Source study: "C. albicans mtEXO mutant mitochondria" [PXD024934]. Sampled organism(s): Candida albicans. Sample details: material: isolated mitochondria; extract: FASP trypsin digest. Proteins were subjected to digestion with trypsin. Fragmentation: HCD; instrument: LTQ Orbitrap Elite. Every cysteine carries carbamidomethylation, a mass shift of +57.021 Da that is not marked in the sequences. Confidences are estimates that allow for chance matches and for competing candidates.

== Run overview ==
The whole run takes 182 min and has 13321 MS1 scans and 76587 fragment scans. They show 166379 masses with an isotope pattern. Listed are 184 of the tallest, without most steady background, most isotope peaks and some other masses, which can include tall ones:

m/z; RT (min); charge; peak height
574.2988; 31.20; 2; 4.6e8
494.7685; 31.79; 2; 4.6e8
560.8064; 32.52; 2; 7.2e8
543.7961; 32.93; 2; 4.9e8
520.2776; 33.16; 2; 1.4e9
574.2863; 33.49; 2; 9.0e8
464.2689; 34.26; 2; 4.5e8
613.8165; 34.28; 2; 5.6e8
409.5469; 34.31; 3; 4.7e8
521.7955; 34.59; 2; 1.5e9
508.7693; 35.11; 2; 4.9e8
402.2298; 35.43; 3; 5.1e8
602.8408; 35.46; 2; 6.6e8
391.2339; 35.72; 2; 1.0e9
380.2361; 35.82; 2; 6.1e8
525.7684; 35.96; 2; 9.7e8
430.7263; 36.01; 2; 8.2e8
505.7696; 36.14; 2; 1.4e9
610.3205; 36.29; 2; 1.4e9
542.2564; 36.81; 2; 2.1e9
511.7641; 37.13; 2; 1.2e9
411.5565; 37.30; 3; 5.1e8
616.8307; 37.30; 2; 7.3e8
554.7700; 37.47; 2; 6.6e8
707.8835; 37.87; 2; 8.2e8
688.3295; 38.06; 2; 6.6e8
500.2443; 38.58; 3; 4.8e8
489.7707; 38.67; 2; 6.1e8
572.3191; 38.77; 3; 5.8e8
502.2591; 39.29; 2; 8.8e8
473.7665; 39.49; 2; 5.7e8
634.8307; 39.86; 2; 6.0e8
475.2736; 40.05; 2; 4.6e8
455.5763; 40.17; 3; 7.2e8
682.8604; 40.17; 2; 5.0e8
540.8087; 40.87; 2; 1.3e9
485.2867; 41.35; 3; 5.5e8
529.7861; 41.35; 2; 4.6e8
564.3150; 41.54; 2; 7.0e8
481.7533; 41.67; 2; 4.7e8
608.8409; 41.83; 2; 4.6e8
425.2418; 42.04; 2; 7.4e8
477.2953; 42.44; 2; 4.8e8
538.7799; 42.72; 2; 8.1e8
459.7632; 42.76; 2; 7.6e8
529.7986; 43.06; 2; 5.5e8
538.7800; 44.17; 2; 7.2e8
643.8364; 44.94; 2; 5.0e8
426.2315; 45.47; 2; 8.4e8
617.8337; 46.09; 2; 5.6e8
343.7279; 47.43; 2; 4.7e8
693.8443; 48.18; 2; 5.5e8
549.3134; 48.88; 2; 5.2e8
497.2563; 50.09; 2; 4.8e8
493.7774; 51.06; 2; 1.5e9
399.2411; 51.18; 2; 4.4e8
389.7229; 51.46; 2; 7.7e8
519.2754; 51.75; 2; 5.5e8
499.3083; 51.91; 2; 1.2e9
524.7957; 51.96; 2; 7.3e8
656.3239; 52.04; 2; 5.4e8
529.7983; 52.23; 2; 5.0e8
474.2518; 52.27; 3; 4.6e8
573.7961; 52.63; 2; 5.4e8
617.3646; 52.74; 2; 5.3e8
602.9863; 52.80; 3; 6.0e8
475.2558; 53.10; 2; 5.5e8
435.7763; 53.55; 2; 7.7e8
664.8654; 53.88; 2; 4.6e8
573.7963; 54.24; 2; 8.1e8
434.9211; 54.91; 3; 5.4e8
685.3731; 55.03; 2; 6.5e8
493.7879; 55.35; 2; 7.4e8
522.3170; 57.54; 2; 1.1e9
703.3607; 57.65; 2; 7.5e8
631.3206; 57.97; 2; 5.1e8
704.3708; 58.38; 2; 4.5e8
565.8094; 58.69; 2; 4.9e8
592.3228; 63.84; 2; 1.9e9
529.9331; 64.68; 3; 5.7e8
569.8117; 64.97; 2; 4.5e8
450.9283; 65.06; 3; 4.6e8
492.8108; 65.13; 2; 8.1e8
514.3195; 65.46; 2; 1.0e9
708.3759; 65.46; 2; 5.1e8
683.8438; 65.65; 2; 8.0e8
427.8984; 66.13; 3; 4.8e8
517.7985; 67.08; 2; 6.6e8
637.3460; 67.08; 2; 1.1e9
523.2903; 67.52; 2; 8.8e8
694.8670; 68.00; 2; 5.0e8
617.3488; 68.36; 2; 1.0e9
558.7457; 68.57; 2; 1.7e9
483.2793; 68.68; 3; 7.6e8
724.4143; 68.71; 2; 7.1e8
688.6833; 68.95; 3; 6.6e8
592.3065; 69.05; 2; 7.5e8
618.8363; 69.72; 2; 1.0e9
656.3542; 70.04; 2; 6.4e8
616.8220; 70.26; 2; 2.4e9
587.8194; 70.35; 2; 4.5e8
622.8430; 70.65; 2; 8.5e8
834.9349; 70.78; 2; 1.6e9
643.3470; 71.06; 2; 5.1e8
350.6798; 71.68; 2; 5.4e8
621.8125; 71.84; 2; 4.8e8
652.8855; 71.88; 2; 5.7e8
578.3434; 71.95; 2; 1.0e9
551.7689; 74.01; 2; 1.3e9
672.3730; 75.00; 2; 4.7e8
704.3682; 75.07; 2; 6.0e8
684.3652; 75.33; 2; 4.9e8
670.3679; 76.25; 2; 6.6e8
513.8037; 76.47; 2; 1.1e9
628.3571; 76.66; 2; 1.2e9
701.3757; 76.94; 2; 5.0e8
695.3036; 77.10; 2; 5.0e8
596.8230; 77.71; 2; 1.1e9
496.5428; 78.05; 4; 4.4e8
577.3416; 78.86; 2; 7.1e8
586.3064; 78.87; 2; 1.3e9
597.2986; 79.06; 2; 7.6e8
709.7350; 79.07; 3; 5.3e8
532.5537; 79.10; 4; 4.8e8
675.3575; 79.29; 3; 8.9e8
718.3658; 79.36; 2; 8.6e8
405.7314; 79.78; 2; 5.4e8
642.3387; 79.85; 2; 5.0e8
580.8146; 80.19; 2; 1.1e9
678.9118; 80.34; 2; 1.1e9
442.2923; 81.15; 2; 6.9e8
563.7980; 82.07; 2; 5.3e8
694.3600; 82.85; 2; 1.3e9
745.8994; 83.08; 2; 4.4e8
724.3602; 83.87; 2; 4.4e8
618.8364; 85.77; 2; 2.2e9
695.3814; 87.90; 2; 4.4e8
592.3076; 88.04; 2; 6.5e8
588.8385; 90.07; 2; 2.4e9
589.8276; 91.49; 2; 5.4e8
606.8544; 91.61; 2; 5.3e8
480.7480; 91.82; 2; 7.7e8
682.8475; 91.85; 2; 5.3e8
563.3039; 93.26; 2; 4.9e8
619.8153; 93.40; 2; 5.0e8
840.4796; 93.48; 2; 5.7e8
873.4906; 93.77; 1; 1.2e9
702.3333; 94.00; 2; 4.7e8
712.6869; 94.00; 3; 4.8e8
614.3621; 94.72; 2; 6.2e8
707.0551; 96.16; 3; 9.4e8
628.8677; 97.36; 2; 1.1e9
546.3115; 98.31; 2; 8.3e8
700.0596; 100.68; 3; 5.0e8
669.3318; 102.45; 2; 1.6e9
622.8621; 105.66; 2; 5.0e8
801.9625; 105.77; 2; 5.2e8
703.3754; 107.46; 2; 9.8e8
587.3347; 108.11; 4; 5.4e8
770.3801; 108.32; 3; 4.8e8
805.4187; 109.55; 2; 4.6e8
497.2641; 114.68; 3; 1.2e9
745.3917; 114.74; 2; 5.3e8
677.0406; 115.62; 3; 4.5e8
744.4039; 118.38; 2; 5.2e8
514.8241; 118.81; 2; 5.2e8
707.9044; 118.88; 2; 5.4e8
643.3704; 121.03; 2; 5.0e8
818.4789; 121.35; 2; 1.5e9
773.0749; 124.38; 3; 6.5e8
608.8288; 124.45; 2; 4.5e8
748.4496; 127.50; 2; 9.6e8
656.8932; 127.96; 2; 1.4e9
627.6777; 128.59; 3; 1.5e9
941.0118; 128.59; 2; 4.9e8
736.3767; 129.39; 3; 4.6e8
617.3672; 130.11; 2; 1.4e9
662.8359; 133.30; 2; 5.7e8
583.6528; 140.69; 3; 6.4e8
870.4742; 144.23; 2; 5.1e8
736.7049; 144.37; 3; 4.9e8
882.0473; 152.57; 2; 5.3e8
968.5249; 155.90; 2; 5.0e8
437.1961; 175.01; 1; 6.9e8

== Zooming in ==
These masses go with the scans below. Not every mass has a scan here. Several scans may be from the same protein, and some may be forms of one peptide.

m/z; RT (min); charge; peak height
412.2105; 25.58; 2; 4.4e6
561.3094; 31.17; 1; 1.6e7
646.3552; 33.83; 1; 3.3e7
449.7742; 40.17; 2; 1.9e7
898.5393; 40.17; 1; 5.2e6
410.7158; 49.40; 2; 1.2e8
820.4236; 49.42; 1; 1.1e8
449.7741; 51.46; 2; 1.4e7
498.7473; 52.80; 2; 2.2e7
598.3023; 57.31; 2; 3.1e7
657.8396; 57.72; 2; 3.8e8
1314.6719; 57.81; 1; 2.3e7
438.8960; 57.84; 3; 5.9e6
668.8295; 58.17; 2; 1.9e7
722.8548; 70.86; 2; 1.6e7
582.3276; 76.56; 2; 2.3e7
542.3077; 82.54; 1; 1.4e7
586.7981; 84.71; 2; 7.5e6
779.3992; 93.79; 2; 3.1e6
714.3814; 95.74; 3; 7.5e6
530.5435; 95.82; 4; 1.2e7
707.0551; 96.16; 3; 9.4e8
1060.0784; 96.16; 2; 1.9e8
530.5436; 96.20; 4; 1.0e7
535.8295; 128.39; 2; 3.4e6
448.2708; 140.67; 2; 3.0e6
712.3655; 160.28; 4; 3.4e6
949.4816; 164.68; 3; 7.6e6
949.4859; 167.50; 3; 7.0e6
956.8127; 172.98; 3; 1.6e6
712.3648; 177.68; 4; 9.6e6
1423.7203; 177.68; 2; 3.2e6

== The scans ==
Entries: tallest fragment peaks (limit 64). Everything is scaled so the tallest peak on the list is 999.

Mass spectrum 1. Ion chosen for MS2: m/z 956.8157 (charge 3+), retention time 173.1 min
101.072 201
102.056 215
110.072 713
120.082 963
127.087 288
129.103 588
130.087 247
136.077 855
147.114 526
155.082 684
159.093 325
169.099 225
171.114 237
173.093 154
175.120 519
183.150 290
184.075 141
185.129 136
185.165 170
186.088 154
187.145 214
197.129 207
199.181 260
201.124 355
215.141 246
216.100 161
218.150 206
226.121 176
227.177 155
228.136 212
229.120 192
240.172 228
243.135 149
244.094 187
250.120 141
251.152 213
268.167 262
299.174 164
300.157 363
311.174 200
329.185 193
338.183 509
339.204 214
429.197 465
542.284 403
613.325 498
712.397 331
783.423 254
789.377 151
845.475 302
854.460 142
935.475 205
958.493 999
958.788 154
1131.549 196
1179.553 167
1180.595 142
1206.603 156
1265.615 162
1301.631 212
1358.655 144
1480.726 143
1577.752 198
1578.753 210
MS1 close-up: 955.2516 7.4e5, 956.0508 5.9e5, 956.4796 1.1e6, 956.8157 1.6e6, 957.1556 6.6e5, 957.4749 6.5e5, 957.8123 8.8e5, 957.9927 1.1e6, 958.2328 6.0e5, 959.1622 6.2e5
Potential peptides:
- GPIATADLVVAHDGFTAGAELGYDISSAK, carrying a sodium ion in place of a proton (+21.982 Da) at an undetermined site (40%)
- GQLGRYGLSGEAQTAQM[Oxidation]ATLSEGQRSR (10%)
- something unlisted (50%)
Protein: Mitochondrial outer membrane protein porin (POR1, P83781), if the peptide is right
Annotation (first sequence):
120.082 → immonium F
136.077 → immonium Y
110.072 → immonium H
155.082 → b2
129.103 → y1-H2O
147.114 → y1
300.157 → internal ELG
201.124 → y2-NH3
127.087 → a2
268.167 → b3
130.087 → y1-NH3
240.172 → a3
102.056 → immonium E
339.204 → b4
218.150 → y2
1265.615 → y25(2+)

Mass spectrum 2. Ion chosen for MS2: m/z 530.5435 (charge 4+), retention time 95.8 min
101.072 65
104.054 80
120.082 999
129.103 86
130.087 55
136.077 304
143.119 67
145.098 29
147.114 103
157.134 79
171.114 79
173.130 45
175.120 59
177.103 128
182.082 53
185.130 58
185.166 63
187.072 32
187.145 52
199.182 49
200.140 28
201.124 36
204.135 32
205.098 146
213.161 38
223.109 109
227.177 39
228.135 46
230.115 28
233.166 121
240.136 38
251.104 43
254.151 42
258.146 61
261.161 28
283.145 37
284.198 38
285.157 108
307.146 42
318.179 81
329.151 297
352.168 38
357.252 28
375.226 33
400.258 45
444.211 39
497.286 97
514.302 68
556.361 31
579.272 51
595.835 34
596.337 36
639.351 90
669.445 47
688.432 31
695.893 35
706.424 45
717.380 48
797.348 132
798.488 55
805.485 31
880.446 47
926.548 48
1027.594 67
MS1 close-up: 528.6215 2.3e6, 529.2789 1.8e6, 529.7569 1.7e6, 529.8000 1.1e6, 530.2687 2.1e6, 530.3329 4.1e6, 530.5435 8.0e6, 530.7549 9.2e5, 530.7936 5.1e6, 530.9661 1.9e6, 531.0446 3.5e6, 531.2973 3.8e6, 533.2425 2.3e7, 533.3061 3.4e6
Potential peptides:
- IADSGLTALSYTQELRPGVK (99%)
Protein: Mitochondrial outer membrane protein porin (POR1, P83781)
Annotation:
136.077 → immonium Y
147.114 → y1
639.351 → y11(2+)
129.103 → y1-H2O
157.134 → a2
514.302 → y9(2+)
1027.594 → y9
101.072 → immonium Q
258.146 → internal SGL
185.130 → b2
798.488 → y7
130.087 → y1-NH3
926.548 → y8
669.445 → y6
400.258 → y4
254.151 → internal PGV
444.211 → b5
240.136 → internal SGL-H2O
596.337 → y10(2+) iso1
695.893 → y12(2+)
595.835 → y10(2+)
556.361 → y5

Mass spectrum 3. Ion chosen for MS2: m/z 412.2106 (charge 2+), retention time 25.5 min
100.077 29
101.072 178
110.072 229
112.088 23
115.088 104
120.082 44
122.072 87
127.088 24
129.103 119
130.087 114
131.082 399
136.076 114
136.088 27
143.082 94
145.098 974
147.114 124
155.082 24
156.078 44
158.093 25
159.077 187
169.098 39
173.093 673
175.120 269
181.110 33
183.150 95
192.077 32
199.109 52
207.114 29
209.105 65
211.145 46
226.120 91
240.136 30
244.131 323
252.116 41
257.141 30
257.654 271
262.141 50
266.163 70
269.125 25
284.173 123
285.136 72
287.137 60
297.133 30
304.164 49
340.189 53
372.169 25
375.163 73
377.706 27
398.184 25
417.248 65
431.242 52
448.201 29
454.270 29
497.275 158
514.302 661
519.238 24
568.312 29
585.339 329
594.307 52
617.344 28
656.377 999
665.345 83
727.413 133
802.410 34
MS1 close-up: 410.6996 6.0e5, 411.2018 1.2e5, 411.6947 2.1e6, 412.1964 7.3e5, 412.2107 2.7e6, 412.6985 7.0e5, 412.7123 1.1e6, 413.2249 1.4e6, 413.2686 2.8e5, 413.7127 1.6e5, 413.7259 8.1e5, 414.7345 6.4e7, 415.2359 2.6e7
Potential peptides:
- SAAYFHK (80%)
- something unlisted (20%)
Protein: Mitochondrial outer membrane protein porin (POR1, P83781), if the peptide is right
Annotation:
131.082 → a2
110.072 → immonium H
159.077 → b2
147.114 → y1
284.173 → y2
129.103 → y1-H2O
136.076 → immonium Y
130.087 → y1-NH3
665.345 → y5
266.163 → y2-H2O
594.307 → y4
431.242 → y3
120.082 → immonium F

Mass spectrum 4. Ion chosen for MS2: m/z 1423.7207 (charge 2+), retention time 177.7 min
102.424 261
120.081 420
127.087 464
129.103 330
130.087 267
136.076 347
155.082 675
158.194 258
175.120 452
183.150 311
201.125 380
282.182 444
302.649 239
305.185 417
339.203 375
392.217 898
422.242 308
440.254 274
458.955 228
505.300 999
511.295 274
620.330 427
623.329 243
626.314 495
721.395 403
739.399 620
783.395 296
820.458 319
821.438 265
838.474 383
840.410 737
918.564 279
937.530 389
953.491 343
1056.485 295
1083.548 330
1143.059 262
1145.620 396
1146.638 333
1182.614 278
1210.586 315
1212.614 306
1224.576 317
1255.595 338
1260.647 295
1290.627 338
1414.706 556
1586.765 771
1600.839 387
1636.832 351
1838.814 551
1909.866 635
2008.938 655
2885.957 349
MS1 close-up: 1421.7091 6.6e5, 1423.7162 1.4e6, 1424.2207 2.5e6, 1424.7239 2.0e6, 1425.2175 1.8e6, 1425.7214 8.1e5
Potential peptides:
- GPIATADLVVAHDGFTAGAELGYDISSAK (99%)
Protein: Mitochondrial outer membrane protein porin (POR1, P83781)
Annotation:
505.300 → y5
392.217 → y4
1586.765 → y16
840.410 → y8
155.082 → b2
2008.938 → y20
1909.866 → y19
739.399 → b8
1414.706 → parent-H2O(2+)
626.314 → b7
127.087 → a2
282.182 → internal PIA
620.330 → y6
120.081 → immonium F
305.185 → y3
721.395 → b8-H2O
1145.620 → b12
937.530 → b10
838.474 → b9
201.125 → y2-NH3
339.203 → b4
1636.832 → b17
136.076 → immonium Y
953.491 → y9
129.103 → y1-H2O
820.458 → b9-H2O
1210.586 → y12
422.242 → b5-H2O
783.395 → y7
1260.647 → b13
440.254 → b5
511.295 → b6
130.087 → y1-NH3

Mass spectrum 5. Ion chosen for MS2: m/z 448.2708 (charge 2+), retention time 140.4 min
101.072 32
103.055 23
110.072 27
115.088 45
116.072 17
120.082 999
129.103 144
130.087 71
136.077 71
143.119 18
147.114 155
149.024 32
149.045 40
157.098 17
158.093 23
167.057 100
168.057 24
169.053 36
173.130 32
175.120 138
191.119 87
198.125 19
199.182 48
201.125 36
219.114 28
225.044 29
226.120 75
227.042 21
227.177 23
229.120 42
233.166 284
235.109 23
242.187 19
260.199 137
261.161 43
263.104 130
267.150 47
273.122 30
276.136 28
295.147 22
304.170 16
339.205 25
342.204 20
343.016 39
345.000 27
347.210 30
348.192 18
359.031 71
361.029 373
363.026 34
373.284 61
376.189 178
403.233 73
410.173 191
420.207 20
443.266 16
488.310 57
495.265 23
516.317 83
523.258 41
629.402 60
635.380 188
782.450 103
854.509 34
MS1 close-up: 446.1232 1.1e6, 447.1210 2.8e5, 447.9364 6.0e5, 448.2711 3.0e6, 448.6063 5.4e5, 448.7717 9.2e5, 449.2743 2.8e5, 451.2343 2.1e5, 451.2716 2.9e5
Potential peptides:
- LFFDLLK (99%)
Protein: Mitochondrial outer membrane protein porin (POR1, P83781)
Annotation:
120.082 → immonium F
233.166 → a2
410.173 → internal FFD
635.380 → y5
376.189 → internal FDL
147.114 → y1
129.103 → y1-H2O
260.199 → y2
263.104 → internal FD
782.450 → y6
130.087 → y1-NH3
373.284 → y3
488.310 → y4
199.182 → internal LL-CO
267.150 → internal FF-CO
261.161 → b2
229.120 → internal DL
523.258 → b4
201.125 → internal DL-CO
235.109 → internal FD-CO
495.265 → a4
227.177 → internal LL
295.147 → internal FF
342.204 → internal DLL
242.187 → y2-H2O

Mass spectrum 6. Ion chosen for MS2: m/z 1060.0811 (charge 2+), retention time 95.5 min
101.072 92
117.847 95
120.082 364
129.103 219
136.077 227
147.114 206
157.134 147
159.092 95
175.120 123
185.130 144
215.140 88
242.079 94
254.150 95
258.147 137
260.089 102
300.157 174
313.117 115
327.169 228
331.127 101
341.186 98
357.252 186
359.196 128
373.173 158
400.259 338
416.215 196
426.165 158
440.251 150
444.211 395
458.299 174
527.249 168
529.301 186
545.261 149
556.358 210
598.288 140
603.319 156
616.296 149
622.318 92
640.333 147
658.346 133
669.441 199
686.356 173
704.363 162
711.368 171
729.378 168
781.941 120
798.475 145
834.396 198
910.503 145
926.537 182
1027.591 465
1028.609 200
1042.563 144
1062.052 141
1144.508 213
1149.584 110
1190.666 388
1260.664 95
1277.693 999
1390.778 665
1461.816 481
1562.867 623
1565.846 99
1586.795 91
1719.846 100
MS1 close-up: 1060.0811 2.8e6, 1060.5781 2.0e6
The same neutral mass as scan 2, at another charge and at about the same time. Shared peaks include that scan's b5, y1, y4, y5, y6, y7, y8 and y9.
Potential peptides:
- IADSGLTALSYTQELRPGVK (99%)
Protein: Mitochondrial outer membrane protein porin (POR1, P83781)
Annotation:
1277.693 → y11
1390.778 → y12
1562.867 → y14
1461.816 → y13
1027.591 → y9
444.211 → b5
1190.666 → y10
400.259 → y4
136.077 → immonium Y
129.103 → y1-H2O
556.358 → y5
147.114 → y1
669.441 → y6
416.215 → a5
926.537 → y8
300.157 → b3
711.368 → b8-H2O
729.378 → b8
373.173 → internal DSGL
157.134 → a2
640.333 → b7-H2O
910.503 → y17(2+)
798.475 → y7
185.130 → b2
258.147 → internal SGL
658.346 → b7
359.196 → internal SGLT
781.941 → y14(2+)
260.089 → internal DSG
331.127 → internal ADSG
1260.664 → y11-NH3
254.150 → internal PGV
242.079 → internal DSG-H2O
101.072 → immonium Q
215.140 → internal LT

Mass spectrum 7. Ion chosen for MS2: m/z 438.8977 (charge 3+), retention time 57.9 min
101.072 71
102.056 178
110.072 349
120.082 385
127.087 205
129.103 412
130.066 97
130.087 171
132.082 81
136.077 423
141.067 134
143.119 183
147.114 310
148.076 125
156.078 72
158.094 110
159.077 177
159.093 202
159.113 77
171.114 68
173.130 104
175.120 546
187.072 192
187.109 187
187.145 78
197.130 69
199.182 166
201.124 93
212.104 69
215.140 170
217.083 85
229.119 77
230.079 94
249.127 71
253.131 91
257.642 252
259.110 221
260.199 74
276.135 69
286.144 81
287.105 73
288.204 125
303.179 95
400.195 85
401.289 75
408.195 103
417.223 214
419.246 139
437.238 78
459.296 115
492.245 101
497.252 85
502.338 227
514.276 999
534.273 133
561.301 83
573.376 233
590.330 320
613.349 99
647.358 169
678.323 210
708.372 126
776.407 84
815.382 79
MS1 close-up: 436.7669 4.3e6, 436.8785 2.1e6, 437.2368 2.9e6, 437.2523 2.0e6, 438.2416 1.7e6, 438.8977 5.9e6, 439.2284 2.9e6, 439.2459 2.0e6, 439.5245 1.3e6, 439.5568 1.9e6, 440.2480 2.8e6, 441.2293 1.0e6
Potential peptides:
- GELDTSVVPNGAR (90%)
Protein: Mitochondrial outer membrane protein porin (POR1, P83781)
Annotation:
514.276 → y5
175.120 → y1
257.642 → y5(2+)
417.223 → y4
187.072 → b2
102.056 → immonium E
159.077 → a2
158.094 → y1-NH3
613.349 → y6
303.179 → y3
400.195 → y4-NH3
497.252 → y5-NH3
249.127 → y5-NH3(2+)

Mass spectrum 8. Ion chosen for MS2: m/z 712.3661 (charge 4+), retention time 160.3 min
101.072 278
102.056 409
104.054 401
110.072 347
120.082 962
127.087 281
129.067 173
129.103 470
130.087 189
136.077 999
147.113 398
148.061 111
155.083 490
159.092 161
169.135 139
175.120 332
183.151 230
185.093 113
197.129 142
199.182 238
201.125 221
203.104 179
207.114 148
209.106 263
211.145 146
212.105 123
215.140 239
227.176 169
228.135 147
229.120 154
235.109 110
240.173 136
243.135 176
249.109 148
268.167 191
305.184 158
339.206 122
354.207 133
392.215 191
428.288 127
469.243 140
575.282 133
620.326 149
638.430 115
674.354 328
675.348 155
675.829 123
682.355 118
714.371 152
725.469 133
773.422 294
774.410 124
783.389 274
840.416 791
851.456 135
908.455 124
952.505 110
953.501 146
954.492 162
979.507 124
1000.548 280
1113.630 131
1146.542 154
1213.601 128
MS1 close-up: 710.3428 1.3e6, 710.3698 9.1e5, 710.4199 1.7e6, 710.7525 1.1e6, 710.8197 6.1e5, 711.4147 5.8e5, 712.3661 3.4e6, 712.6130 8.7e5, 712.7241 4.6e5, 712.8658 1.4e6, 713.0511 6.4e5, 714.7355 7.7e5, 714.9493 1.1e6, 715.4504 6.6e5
The same neutral mass as scan 4, in a different charge state, but 17 min earlier. The peaks in common include that scan's b2, b4, y3, y4, y6, y7, y8 and y9.
Potential peptides:
- GPIATADLVVAHDGFTAGAELGYDISSAK (90%)
Protein: Mitochondrial outer membrane protein porin (POR1, P83781)
Annotation:
136.077 → immonium Y
120.082 → immonium F
840.416 → y8
155.083 → b2
129.103 → y1-H2O
102.056 → immonium E
147.113 → y1
110.072 → immonium H
127.087 → a2
101.072 → internal AG-CO
783.389 → y7
209.106 → internal AH
215.140 → internal EL-CO
183.151 → internal PI-CO
201.125 → y2-NH3
392.215 → y4
268.167 → b3
130.087 → y1-NH3
243.135 → internal EL
129.067 → internal AG
305.184 → y3
229.120 → internal DL
620.326 → y6
953.501 → y9
211.145 → internal PI
240.173 → a3
774.410 → b16-H2O(2+)
339.206 → b4

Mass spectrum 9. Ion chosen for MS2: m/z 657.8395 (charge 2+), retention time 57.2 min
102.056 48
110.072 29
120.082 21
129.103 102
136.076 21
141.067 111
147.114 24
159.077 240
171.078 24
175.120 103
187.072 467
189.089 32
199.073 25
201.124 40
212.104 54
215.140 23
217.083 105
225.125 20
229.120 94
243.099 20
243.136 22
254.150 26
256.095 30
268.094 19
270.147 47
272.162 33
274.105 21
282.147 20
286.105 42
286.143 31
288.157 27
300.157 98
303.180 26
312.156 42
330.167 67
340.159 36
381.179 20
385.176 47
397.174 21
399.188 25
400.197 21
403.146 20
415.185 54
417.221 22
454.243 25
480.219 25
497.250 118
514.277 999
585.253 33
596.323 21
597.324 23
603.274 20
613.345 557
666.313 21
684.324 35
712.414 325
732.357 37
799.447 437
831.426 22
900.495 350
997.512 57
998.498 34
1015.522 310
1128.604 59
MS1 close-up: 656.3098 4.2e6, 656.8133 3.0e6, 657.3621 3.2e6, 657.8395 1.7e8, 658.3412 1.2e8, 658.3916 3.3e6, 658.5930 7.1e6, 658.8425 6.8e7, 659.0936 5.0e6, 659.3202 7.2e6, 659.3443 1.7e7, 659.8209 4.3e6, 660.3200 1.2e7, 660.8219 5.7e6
The same neutral mass as scan 7, in a different charge state. The peaks in common include scan 7's b2, y1, y3, y4, y5 and y6.
Potential peptides:
- GELDTSVVPNGAR (99%)
Protein: Mitochondrial outer membrane protein porin (POR1, P83781)
Annotation:
514.277 → y5
613.345 → y6
187.072 → b2
799.447 → y8
900.495 → y9
712.414 → y7
1015.522 → y10
159.077 → a2
497.250 → y5-NH3
217.083 → internal DT
175.120 → y1
300.157 → b3
229.120 → internal LD
330.167 → internal LDT
1128.604 → y11
997.512 → y10-H2O
212.104 → internal PN
415.185 → b4
102.056 → immonium E
270.147 → internal TSV-H2O
312.156 → internal LDT-H2O
201.124 → internal LD-CO
684.324 → b7-H2O
998.498 → y10-NH3
272.162 → a3
585.253 → b6-H2O
189.089 → internal TS
288.157 → internal TSV
303.180 → y3
199.073 → internal DT-H2O
171.078 → internal TS-H2O
215.140 → internal EL-CO
417.221 → y4
243.136 → internal EL
397.174 → b4-H2O
400.197 → y4-NH3
596.323 → y6-NH3
225.125 → internal EL-H2O
282.147 → b3-H2O

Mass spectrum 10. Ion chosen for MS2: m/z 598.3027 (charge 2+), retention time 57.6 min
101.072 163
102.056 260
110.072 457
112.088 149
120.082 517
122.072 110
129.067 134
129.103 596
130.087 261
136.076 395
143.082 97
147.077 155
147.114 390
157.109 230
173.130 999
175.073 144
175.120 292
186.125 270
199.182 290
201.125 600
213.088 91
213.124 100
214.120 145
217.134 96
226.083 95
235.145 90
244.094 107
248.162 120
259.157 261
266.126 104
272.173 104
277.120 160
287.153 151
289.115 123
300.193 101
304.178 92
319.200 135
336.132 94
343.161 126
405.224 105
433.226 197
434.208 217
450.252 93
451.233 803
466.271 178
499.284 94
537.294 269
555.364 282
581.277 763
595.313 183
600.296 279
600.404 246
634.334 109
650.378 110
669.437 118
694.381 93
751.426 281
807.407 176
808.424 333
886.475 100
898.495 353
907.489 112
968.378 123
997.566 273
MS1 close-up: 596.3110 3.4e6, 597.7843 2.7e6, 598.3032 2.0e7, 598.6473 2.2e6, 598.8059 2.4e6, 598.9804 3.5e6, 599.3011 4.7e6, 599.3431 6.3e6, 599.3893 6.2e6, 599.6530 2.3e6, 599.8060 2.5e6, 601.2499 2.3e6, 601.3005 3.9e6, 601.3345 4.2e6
Potential peptides:
- SSNVNVEFATK (99%)
Protein: Mitochondrial outer membrane protein porin (POR1, P83781)
Annotation:
129.103 → y1-H2O
120.082 → immonium F
147.114 → y1
808.424 → y7
130.087 → y1-NH3
102.056 → immonium E
595.313 → y5
466.271 → y4
147.077 → a2
175.073 → b2
319.200 → y3
289.115 → b3
248.162 → y2
907.489 → y8
694.381 → y6

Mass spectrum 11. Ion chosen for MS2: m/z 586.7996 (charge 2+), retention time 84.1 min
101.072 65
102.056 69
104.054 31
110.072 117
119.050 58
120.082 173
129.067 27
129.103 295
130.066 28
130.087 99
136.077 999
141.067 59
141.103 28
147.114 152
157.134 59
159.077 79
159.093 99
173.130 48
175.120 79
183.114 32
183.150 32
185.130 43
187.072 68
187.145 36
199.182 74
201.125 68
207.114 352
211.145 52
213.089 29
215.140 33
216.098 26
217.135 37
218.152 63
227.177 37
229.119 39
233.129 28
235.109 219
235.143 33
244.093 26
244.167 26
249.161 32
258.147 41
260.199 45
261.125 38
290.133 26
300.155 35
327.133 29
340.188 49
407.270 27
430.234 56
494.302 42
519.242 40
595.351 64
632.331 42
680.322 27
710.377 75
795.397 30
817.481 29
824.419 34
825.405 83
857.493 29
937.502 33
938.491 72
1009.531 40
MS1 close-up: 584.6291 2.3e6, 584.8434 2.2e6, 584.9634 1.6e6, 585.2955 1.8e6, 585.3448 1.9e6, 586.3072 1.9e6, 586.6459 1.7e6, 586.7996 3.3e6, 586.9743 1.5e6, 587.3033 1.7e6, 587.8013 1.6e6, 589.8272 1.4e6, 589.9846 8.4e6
Potential peptides:
- YALDN[Deamidated]TSFIK (99%)
Protein: Mitochondrial outer membrane protein porin (POR1, P83781)
Annotation:
136.077 → immonium Y
207.114 → a2
129.103 → y1-H2O
235.109 → b2
120.082 → immonium F
147.114 → y1
130.087 → y1-NH3
825.405 → y7
710.377 → y6
938.491 → y8
201.125 → internal LD-CO
595.351 → y5
157.134 → internal AL-CO
260.199 → y2
185.130 → internal AL
494.302 → y4
1009.531 → y9
229.119 → internal LD
300.155 → internal ALD
407.270 → y3

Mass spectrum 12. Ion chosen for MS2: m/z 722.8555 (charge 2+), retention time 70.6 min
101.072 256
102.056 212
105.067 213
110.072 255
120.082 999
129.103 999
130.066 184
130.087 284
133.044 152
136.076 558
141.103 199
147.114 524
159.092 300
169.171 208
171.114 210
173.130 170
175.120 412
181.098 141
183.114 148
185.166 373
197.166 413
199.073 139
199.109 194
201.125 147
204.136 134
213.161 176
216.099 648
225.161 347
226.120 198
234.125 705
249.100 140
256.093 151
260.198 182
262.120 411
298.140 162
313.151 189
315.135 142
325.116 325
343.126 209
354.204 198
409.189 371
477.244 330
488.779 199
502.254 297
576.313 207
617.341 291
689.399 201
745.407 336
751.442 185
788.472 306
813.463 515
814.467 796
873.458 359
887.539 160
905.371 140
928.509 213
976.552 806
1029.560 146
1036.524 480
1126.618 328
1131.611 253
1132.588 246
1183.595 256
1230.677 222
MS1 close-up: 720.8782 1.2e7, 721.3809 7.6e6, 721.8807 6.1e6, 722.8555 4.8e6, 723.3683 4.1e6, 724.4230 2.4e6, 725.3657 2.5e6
Potential peptides:
- NFFYQQSAVNAR (99%)
Protein: Mitochondrial outer membrane protein porin (POR1, P83781)
Annotation:
120.082 → immonium F
234.125 → a2
136.076 → immonium Y
1036.524 → y9
175.120 → y1
262.120 → b2
409.189 → b3
873.458 → y8
745.407 → y7
617.341 → y6
1183.595 → y10
101.072 → immonium Q

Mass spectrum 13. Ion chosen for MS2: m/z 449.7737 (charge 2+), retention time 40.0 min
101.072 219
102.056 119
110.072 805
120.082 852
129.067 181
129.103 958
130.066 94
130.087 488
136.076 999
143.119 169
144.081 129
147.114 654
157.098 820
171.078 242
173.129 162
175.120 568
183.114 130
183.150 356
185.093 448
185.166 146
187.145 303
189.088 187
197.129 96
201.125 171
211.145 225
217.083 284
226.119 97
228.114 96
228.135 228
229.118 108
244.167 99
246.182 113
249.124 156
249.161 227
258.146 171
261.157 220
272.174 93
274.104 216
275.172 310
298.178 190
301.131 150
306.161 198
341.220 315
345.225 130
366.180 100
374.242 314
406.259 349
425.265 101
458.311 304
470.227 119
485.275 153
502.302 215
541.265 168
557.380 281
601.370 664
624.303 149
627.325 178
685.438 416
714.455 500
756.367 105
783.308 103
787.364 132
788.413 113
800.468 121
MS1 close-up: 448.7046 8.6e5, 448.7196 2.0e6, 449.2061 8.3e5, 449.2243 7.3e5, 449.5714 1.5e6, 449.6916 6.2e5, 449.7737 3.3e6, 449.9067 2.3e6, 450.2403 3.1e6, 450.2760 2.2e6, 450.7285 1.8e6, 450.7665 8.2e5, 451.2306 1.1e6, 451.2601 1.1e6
Potential peptides:
- SPLVQVGAK (99%)
Protein: Mitochondrial outer membrane protein porin (POR1, P83781)
Annotation:
129.103 → y1-H2O
157.098 → a2
601.370 → y6
147.114 → y1
714.455 → y7
130.087 → y1-NH3
185.093 → b2
406.259 → y8(2+)
341.220 → internal LVQ
374.242 → y4
275.172 → y3
228.135 → internal VGA
101.072 → immonium Q
502.302 → y5
298.178 → b3
201.125 → y2-NH3
258.146 → y3-NH3
485.275 → y5-NH3

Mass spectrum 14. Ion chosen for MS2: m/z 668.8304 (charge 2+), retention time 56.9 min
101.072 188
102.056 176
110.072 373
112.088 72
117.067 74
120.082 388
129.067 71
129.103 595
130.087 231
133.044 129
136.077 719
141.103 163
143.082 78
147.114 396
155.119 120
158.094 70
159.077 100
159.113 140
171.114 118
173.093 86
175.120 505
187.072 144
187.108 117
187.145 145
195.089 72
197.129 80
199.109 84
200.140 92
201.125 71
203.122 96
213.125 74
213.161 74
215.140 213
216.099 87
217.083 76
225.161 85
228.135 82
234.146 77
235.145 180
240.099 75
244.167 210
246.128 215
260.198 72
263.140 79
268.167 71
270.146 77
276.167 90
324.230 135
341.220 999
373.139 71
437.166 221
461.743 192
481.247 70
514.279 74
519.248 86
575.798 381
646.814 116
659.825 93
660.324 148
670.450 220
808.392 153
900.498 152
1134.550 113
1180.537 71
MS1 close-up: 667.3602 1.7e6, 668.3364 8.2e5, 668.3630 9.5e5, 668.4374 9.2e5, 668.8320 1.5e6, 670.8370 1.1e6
Potential peptides:
- GELDTSVVPNGAR with a sodium ion in place of a proton (+21.982 Da) (unlocalised) (35%)
- something unlisted (65%)
Protein: Mitochondrial outer membrane protein porin (POR1, P83781), if the peptide is right
Annotation:
175.120 → y1
575.798 → y11(2+)
437.166 → b4
102.056 → immonium E
900.498 → y9
660.324 → parent-NH3(2+)
187.072 → b2
159.077 → a2
659.825 → parent-H2O(2+)
514.279 → y5
112.088 → immonium R-NH3
158.094 → y1-NH3

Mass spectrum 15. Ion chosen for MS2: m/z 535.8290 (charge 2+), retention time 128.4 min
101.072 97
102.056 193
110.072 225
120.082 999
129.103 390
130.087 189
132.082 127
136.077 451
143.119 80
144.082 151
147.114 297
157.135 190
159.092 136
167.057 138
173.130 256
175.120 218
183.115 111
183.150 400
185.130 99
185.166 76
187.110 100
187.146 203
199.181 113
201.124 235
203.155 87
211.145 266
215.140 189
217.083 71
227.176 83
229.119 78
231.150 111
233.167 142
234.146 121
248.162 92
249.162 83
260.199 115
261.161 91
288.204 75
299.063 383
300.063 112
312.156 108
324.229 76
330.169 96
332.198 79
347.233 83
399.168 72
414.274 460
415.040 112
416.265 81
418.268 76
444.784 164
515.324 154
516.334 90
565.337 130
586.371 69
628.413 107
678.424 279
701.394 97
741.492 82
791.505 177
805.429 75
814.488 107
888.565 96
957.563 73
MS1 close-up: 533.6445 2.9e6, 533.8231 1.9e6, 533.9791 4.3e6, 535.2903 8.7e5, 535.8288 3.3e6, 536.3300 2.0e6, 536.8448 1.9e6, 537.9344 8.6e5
Potential peptides:
- LSELLTPGLK (99%)
Protein: Mitochondrial outer membrane protein porin (POR1, P83781)
Annotation:
414.274 → y4
129.103 → y1-H2O
147.114 → y1
173.130 → a2
201.124 → b2
102.056 → immonium E
130.087 → y1-NH3
515.324 → y5
260.199 → y2
183.115 → b2-H2O
312.156 → b3-H2O
628.413 → y6
330.169 → b3
249.162 → y5-H2O(2+)
741.492 → y7
957.563 → y9

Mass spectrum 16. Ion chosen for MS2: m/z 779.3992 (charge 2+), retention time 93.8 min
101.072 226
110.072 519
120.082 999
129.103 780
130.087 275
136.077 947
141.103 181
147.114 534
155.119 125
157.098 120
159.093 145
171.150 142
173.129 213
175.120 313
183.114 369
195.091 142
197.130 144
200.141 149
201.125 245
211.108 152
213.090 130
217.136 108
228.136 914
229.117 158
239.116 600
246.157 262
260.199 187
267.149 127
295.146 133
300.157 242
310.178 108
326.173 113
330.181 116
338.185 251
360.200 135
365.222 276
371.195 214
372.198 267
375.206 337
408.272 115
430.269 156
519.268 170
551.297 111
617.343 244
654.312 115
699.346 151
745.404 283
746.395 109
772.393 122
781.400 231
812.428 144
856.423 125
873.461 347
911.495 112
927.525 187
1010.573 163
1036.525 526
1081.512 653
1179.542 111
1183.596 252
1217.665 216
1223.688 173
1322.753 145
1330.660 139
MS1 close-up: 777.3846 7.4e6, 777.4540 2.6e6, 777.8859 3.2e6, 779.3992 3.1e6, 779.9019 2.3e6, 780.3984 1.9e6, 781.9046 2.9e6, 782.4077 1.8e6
Relative to scan 12, the neutral mass is about 113.09 Da heavier. Shared peaks include that scan's y1, y6, y7, y8, y9 and y10. Shifted by that mass: scan 12's b2 to 375.206 (b3 here).
Potential peptides:
- LNFFYQQSAVNAR (99%)
Protein: Mitochondrial outer membrane protein porin (POR1, P83781)
Annotation:
120.082 → immonium F
136.077 → immonium Y
228.136 → b2
1081.512 → b9-H2O
1036.525 → y9
873.461 → y8
375.206 → b3
175.120 → y1
745.404 → y7
246.157 → y2
1183.596 → y10
617.343 → y6
101.072 → immonium Q
211.108 → b2-NH3
200.141 → a2
1330.660 → y11
360.200 → y3
295.146 → internal FF
267.149 → internal FF-CO

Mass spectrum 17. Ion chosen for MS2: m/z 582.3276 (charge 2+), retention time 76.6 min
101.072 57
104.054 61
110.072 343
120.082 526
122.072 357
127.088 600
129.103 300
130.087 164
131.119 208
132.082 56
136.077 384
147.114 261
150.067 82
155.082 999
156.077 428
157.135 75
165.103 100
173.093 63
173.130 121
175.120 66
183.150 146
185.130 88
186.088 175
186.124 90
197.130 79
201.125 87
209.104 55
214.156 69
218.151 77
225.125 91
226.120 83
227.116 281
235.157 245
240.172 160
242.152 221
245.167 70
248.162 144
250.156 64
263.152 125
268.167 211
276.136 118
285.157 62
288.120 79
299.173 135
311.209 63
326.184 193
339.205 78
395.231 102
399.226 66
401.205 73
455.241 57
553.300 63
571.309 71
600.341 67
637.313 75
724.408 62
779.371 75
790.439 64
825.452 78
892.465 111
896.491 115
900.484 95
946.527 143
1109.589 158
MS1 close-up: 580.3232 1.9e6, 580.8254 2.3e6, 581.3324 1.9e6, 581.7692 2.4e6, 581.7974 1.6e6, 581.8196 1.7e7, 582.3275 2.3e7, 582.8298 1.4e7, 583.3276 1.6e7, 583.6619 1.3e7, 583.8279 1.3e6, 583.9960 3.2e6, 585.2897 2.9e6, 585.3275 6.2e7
Relative to scan 8, this peptide measures about 1682.79 Da lighter. Recurring here: that scan's b2, b3 and b4.
Potential peptides:
- GPIATADLVVAH (99%)
Protein: Mitochondrial outer membrane protein porin (POR1, P83781)
Annotation:
155.082 → b2
127.088 → a2
156.077 → y1
110.072 → immonium H
227.116 → y2
268.167 → b3
326.184 → y3
240.172 → a3
896.491 → y9
288.120 → internal TAD
825.452 → y8
339.205 → b4
401.205 → internal TADL
399.226 → internal ADLV
250.156 → b3-H2O
311.209 → a4
724.408 → y7
209.104 → y2-H2O

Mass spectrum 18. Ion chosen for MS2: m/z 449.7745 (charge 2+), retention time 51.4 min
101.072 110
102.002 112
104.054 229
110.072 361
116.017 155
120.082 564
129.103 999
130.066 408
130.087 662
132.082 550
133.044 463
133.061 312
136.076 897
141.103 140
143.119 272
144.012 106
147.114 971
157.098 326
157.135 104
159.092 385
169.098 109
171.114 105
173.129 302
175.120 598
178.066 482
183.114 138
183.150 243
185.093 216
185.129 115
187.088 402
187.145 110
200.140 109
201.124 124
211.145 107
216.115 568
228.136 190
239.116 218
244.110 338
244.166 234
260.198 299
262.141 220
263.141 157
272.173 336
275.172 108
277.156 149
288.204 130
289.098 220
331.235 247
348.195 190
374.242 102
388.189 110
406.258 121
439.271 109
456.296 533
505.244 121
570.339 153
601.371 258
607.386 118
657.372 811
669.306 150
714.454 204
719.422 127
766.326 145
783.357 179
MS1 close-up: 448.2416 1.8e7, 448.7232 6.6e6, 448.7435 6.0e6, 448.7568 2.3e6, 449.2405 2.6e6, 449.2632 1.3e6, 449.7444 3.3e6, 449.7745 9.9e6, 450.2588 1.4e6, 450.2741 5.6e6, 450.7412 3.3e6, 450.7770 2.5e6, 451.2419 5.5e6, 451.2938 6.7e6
Same precursor as scan 13, but 11 min later. Recurring here: scan 13's b2, y1, y3, y4, y6, y7 and y8(2+).
Potential peptides:
- SPLVQVGAK (99%)
Protein: Mitochondrial outer membrane protein porin (POR1, P83781)
Annotation:
129.103 → y1-H2O
147.114 → y1
130.087 → y1-NH3
157.098 → a2
601.371 → y6
185.093 → b2
714.454 → y7
201.124 → y2-NH3
406.258 → y8(2+)
101.072 → immonium Q
200.140 → y2-H2O
275.172 → y3
374.242 → y4

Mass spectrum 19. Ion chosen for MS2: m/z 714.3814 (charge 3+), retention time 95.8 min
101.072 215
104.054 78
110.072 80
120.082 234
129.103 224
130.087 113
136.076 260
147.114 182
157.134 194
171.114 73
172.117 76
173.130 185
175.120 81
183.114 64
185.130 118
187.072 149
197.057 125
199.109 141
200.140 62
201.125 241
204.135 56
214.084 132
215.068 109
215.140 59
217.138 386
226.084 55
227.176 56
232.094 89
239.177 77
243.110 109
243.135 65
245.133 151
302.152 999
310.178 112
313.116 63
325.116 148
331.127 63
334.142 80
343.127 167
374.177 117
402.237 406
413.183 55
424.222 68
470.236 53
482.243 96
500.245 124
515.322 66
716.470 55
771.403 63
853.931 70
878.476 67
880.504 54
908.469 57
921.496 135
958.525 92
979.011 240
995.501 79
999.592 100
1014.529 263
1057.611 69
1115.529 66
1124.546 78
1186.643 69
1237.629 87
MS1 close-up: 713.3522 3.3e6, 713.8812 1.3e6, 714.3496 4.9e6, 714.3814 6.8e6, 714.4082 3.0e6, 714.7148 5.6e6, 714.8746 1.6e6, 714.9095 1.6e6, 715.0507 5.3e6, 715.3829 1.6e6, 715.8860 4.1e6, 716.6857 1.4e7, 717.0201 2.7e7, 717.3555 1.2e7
Potential peptides:
- IADSGLTALSYTQELRPGVK with a sodium ion in place of a proton (+21.982 Da) (unlocalised) (40%)
- something unlisted (60%)
Protein: Mitochondrial outer membrane protein porin (POR1, P83781), if the peptide is right
Annotation:
1014.529 → y19(2+)
136.076 → immonium Y
979.011 → y18(2+)
129.103 → y1-H2O
101.072 → immonium Q
157.134 → a2
147.114 → y1
921.496 → y17(2+)
185.130 → b2
130.087 → y1-NH3

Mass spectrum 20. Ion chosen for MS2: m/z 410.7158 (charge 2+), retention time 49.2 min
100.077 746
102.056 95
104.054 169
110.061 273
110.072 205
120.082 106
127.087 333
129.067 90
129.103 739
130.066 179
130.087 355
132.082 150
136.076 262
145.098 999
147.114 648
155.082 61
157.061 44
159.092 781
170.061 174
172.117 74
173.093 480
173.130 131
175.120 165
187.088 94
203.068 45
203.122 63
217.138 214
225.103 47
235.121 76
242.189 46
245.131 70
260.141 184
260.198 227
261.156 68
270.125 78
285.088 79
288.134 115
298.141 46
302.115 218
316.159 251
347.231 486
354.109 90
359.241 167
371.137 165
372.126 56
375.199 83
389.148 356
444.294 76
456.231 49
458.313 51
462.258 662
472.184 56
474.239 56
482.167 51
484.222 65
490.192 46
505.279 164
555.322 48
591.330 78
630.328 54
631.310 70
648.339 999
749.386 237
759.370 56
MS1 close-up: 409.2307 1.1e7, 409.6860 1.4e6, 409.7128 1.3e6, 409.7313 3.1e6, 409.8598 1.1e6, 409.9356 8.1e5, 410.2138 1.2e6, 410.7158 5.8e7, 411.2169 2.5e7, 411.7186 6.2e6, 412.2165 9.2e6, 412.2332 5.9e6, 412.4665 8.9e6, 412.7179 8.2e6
Potential peptides:
- ATWDSIK (99%)
Protein: Mitochondrial outer membrane protein porin (POR1, P83781)
Annotation:
145.098 → a2
648.339 → y5
159.092 → immonium W
129.103 → y1-H2O
462.258 → y4
147.114 → y1
347.231 → y3
173.093 → b2
389.148 → internal WDS
130.087 → y1-NH3
316.159 → y5-NH3(2+)
749.386 → y6
260.198 → y2
302.115 → internal WD
260.141 → internal TW-CO
371.137 → internal WDS-H2O
288.134 → internal TW
375.199 → y6(2+)
270.125 → internal TW-H2O
631.310 → y5-NH3
155.082 → b2-H2O
630.328 → y5-H2O
242.189 → y2-H2O
490.192 → internal TWDS
203.068 → internal DS

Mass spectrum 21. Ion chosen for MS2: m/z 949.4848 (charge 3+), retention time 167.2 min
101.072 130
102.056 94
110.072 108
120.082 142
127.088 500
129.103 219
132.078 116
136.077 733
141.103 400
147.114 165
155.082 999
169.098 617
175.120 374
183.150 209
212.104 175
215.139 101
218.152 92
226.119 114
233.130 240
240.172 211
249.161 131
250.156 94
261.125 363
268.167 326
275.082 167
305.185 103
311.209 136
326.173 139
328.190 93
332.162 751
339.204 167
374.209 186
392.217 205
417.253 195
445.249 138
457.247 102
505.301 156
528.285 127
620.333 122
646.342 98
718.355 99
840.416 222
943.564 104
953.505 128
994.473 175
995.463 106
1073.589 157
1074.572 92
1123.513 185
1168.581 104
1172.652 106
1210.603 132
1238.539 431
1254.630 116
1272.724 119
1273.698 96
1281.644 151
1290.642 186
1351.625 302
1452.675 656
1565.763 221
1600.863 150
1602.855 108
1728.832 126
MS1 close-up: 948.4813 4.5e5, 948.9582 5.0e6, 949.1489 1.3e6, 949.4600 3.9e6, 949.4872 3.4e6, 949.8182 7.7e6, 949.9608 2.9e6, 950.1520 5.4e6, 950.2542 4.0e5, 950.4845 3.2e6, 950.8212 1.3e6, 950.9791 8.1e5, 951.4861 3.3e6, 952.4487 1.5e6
Same neutral mass as scan 8, at another charge, but 7 min later. The peaks in common include scan 8's b3, b4, y1, y3, y4, y6, y8 and y9.
Potential peptides:
- GPIATADLVVAHDGFTAGAELGYDISSAK (99%)
Protein: Mitochondrial outer membrane protein porin (POR1, P83781)
Annotation:
155.082 → b2
136.077 → immonium Y
127.088 → a2
268.167 → b3
840.416 → y8
129.103 → y1-H2O
240.172 → a3
392.217 → y4
374.209 → y4-H2O
339.204 → b4
147.114 → y1
505.301 → y5
1281.644 → y13
120.082 → immonium F
311.209 → a4
1210.603 → y12
953.505 → y9
620.333 → y6
1254.630 → y25(2+)
110.072 → immonium H
1168.581 → y23(2+)
305.185 → y3
250.156 → b3-H2O
102.056 → immonium E
328.190 → internal DLV
218.152 → y2

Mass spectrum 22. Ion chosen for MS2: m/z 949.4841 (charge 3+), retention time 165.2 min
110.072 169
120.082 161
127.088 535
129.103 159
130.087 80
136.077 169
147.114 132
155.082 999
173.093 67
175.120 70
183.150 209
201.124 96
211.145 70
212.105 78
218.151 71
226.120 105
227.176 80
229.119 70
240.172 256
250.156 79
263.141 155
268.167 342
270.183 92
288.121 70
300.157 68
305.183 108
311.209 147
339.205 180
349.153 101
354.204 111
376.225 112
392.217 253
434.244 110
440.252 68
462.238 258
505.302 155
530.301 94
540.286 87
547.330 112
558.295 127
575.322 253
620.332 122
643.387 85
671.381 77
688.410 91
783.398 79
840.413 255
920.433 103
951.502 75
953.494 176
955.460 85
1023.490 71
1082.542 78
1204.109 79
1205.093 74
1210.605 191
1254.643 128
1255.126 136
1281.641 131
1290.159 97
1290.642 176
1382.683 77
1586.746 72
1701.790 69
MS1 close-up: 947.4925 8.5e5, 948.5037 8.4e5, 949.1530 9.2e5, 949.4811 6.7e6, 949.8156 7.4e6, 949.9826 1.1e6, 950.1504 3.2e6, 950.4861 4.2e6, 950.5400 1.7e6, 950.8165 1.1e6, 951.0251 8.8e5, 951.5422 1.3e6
The same precursor as scan 21, but 2 min earlier. Shared peaks include that scan's y4, y5, y6, y8, y9, y12, y13 and y25(2+).
Potential peptides:
- GPIATADLVVAHDGFTAGAELGYDISSAK (99%)
Protein: Mitochondrial outer membrane protein porin (POR1, P83781)
Annotation:
155.082 → b2
127.088 → a2
268.167 → b3
240.172 → a3
840.413 → y8
392.217 → y4
183.150 → internal PI-CO
1210.605 → y12
339.205 → b4
953.494 → y9
136.077 → immonium Y
110.072 → immonium H
120.082 → immonium F
129.103 → y1-H2O
505.302 → y5
311.209 → a4
147.114 → y1
1281.641 → y13
1254.643 → y25(2+)
620.332 → y6
305.183 → y3
1290.159 → y26(2+)
201.124 → y2-NH3
270.183 → internal VVA
955.460 → y19(2+)
130.087 → y1-NH3
250.156 → b3-H2O
783.398 → y7
1204.109 → y24(2+)
1082.542 → y10
1382.683 → y14
218.151 → y2
211.145 → internal PI
229.119 → internal DL
288.121 → internal TAD
1701.790 → y17
300.157 → internal ADL
440.252 → b5
173.093 → internal AT

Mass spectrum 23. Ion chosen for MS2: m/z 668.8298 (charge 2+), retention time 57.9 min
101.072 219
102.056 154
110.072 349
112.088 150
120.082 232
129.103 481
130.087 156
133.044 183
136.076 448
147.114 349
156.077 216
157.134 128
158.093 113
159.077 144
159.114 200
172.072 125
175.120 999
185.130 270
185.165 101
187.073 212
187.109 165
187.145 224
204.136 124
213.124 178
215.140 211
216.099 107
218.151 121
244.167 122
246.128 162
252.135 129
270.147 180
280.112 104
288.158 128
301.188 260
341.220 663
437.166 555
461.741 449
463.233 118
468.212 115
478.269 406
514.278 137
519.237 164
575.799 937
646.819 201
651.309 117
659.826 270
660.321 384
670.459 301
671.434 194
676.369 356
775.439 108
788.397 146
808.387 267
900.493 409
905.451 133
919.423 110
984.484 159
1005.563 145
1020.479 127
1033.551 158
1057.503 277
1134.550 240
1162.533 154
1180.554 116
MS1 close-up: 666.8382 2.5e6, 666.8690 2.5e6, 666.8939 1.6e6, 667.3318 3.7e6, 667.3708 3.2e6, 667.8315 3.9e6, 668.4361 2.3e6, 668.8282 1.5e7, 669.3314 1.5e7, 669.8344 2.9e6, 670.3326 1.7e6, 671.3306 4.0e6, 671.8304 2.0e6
Potential peptides: not identified

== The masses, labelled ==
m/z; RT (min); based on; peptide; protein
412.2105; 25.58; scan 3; SAAYFHK (uncertain); POR1, if the peptide is right
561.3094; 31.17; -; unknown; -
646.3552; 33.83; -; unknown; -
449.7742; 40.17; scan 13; SPLVQVGAK; POR1
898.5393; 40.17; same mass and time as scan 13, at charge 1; SPLVQVGAK; POR1
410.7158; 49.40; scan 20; ATWDSIK; POR1
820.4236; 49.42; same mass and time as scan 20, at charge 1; ATWDSIK; POR1
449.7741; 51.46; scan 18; SPLVQVGAK; POR1
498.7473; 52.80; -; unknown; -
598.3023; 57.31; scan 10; SSNVNVEFATK; POR1
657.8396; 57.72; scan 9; GELDTSVVPNGAR; POR1
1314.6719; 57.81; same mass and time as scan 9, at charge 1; GELDTSVVPNGAR; POR1
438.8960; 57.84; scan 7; GELDTSVVPNGAR; POR1
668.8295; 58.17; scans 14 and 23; GELDTSVVPNGAR + a sodium ion in place of a proton (+21.982 Da) (site open) (only a guess); POR1, if the peptide is right
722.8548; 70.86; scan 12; NFFYQQSAVNAR; POR1
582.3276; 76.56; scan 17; GPIATADLVVAH; POR1
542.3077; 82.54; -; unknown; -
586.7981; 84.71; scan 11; YALDN[Deamidated]TSFIK; POR1
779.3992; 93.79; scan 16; LNFFYQQSAVNAR; POR1
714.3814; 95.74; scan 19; IADSGLTALSYTQELRPGVK + a sodium ion in place of a proton (+21.982 Da) (site open) (only a guess); POR1, if the peptide is right
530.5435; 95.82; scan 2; IADSGLTALSYTQELRPGVK; POR1
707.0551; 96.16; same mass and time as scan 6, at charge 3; IADSGLTALSYTQELRPGVK; POR1
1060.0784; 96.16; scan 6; IADSGLTALSYTQELRPGVK; POR1
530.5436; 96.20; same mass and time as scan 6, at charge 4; IADSGLTALSYTQELRPGVK; POR1
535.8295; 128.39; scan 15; LSELLTPGLK; POR1
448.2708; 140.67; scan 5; LFFDLLK; POR1
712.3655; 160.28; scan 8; GPIATADLVVAHDGFTAGAELGYDISSAK; POR1
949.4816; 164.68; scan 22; GPIATADLVVAHDGFTAGAELGYDISSAK; POR1
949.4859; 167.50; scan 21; GPIATADLVVAHDGFTAGAELGYDISSAK; POR1
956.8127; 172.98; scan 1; GPIATADLVVAHDGFTAGAELGYDISSAK + a sodium ion in place of a proton (+21.982 Da) (site open) (only a guess); POR1, if the peptide is right
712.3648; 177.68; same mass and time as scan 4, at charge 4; GPIATADLVVAHDGFTAGAELGYDISSAK; POR1
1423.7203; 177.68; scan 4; GPIATADLVVAHDGFTAGAELGYDISSAK; POR1

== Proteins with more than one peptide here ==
- Scans 2, 4, 5, 6, 7, 8, 9, 10, 11, 12, 13, 15, 16, 17, 18, 20, 21 and 22: 12 peptides of Mitochondrial outer membrane protein porin (POR1, P83781). These scans cover residues 86-108, 112-160, 197-233 and 236-255 of its 282 residues. Scans 1, 3, 14 and 19 may belong here too.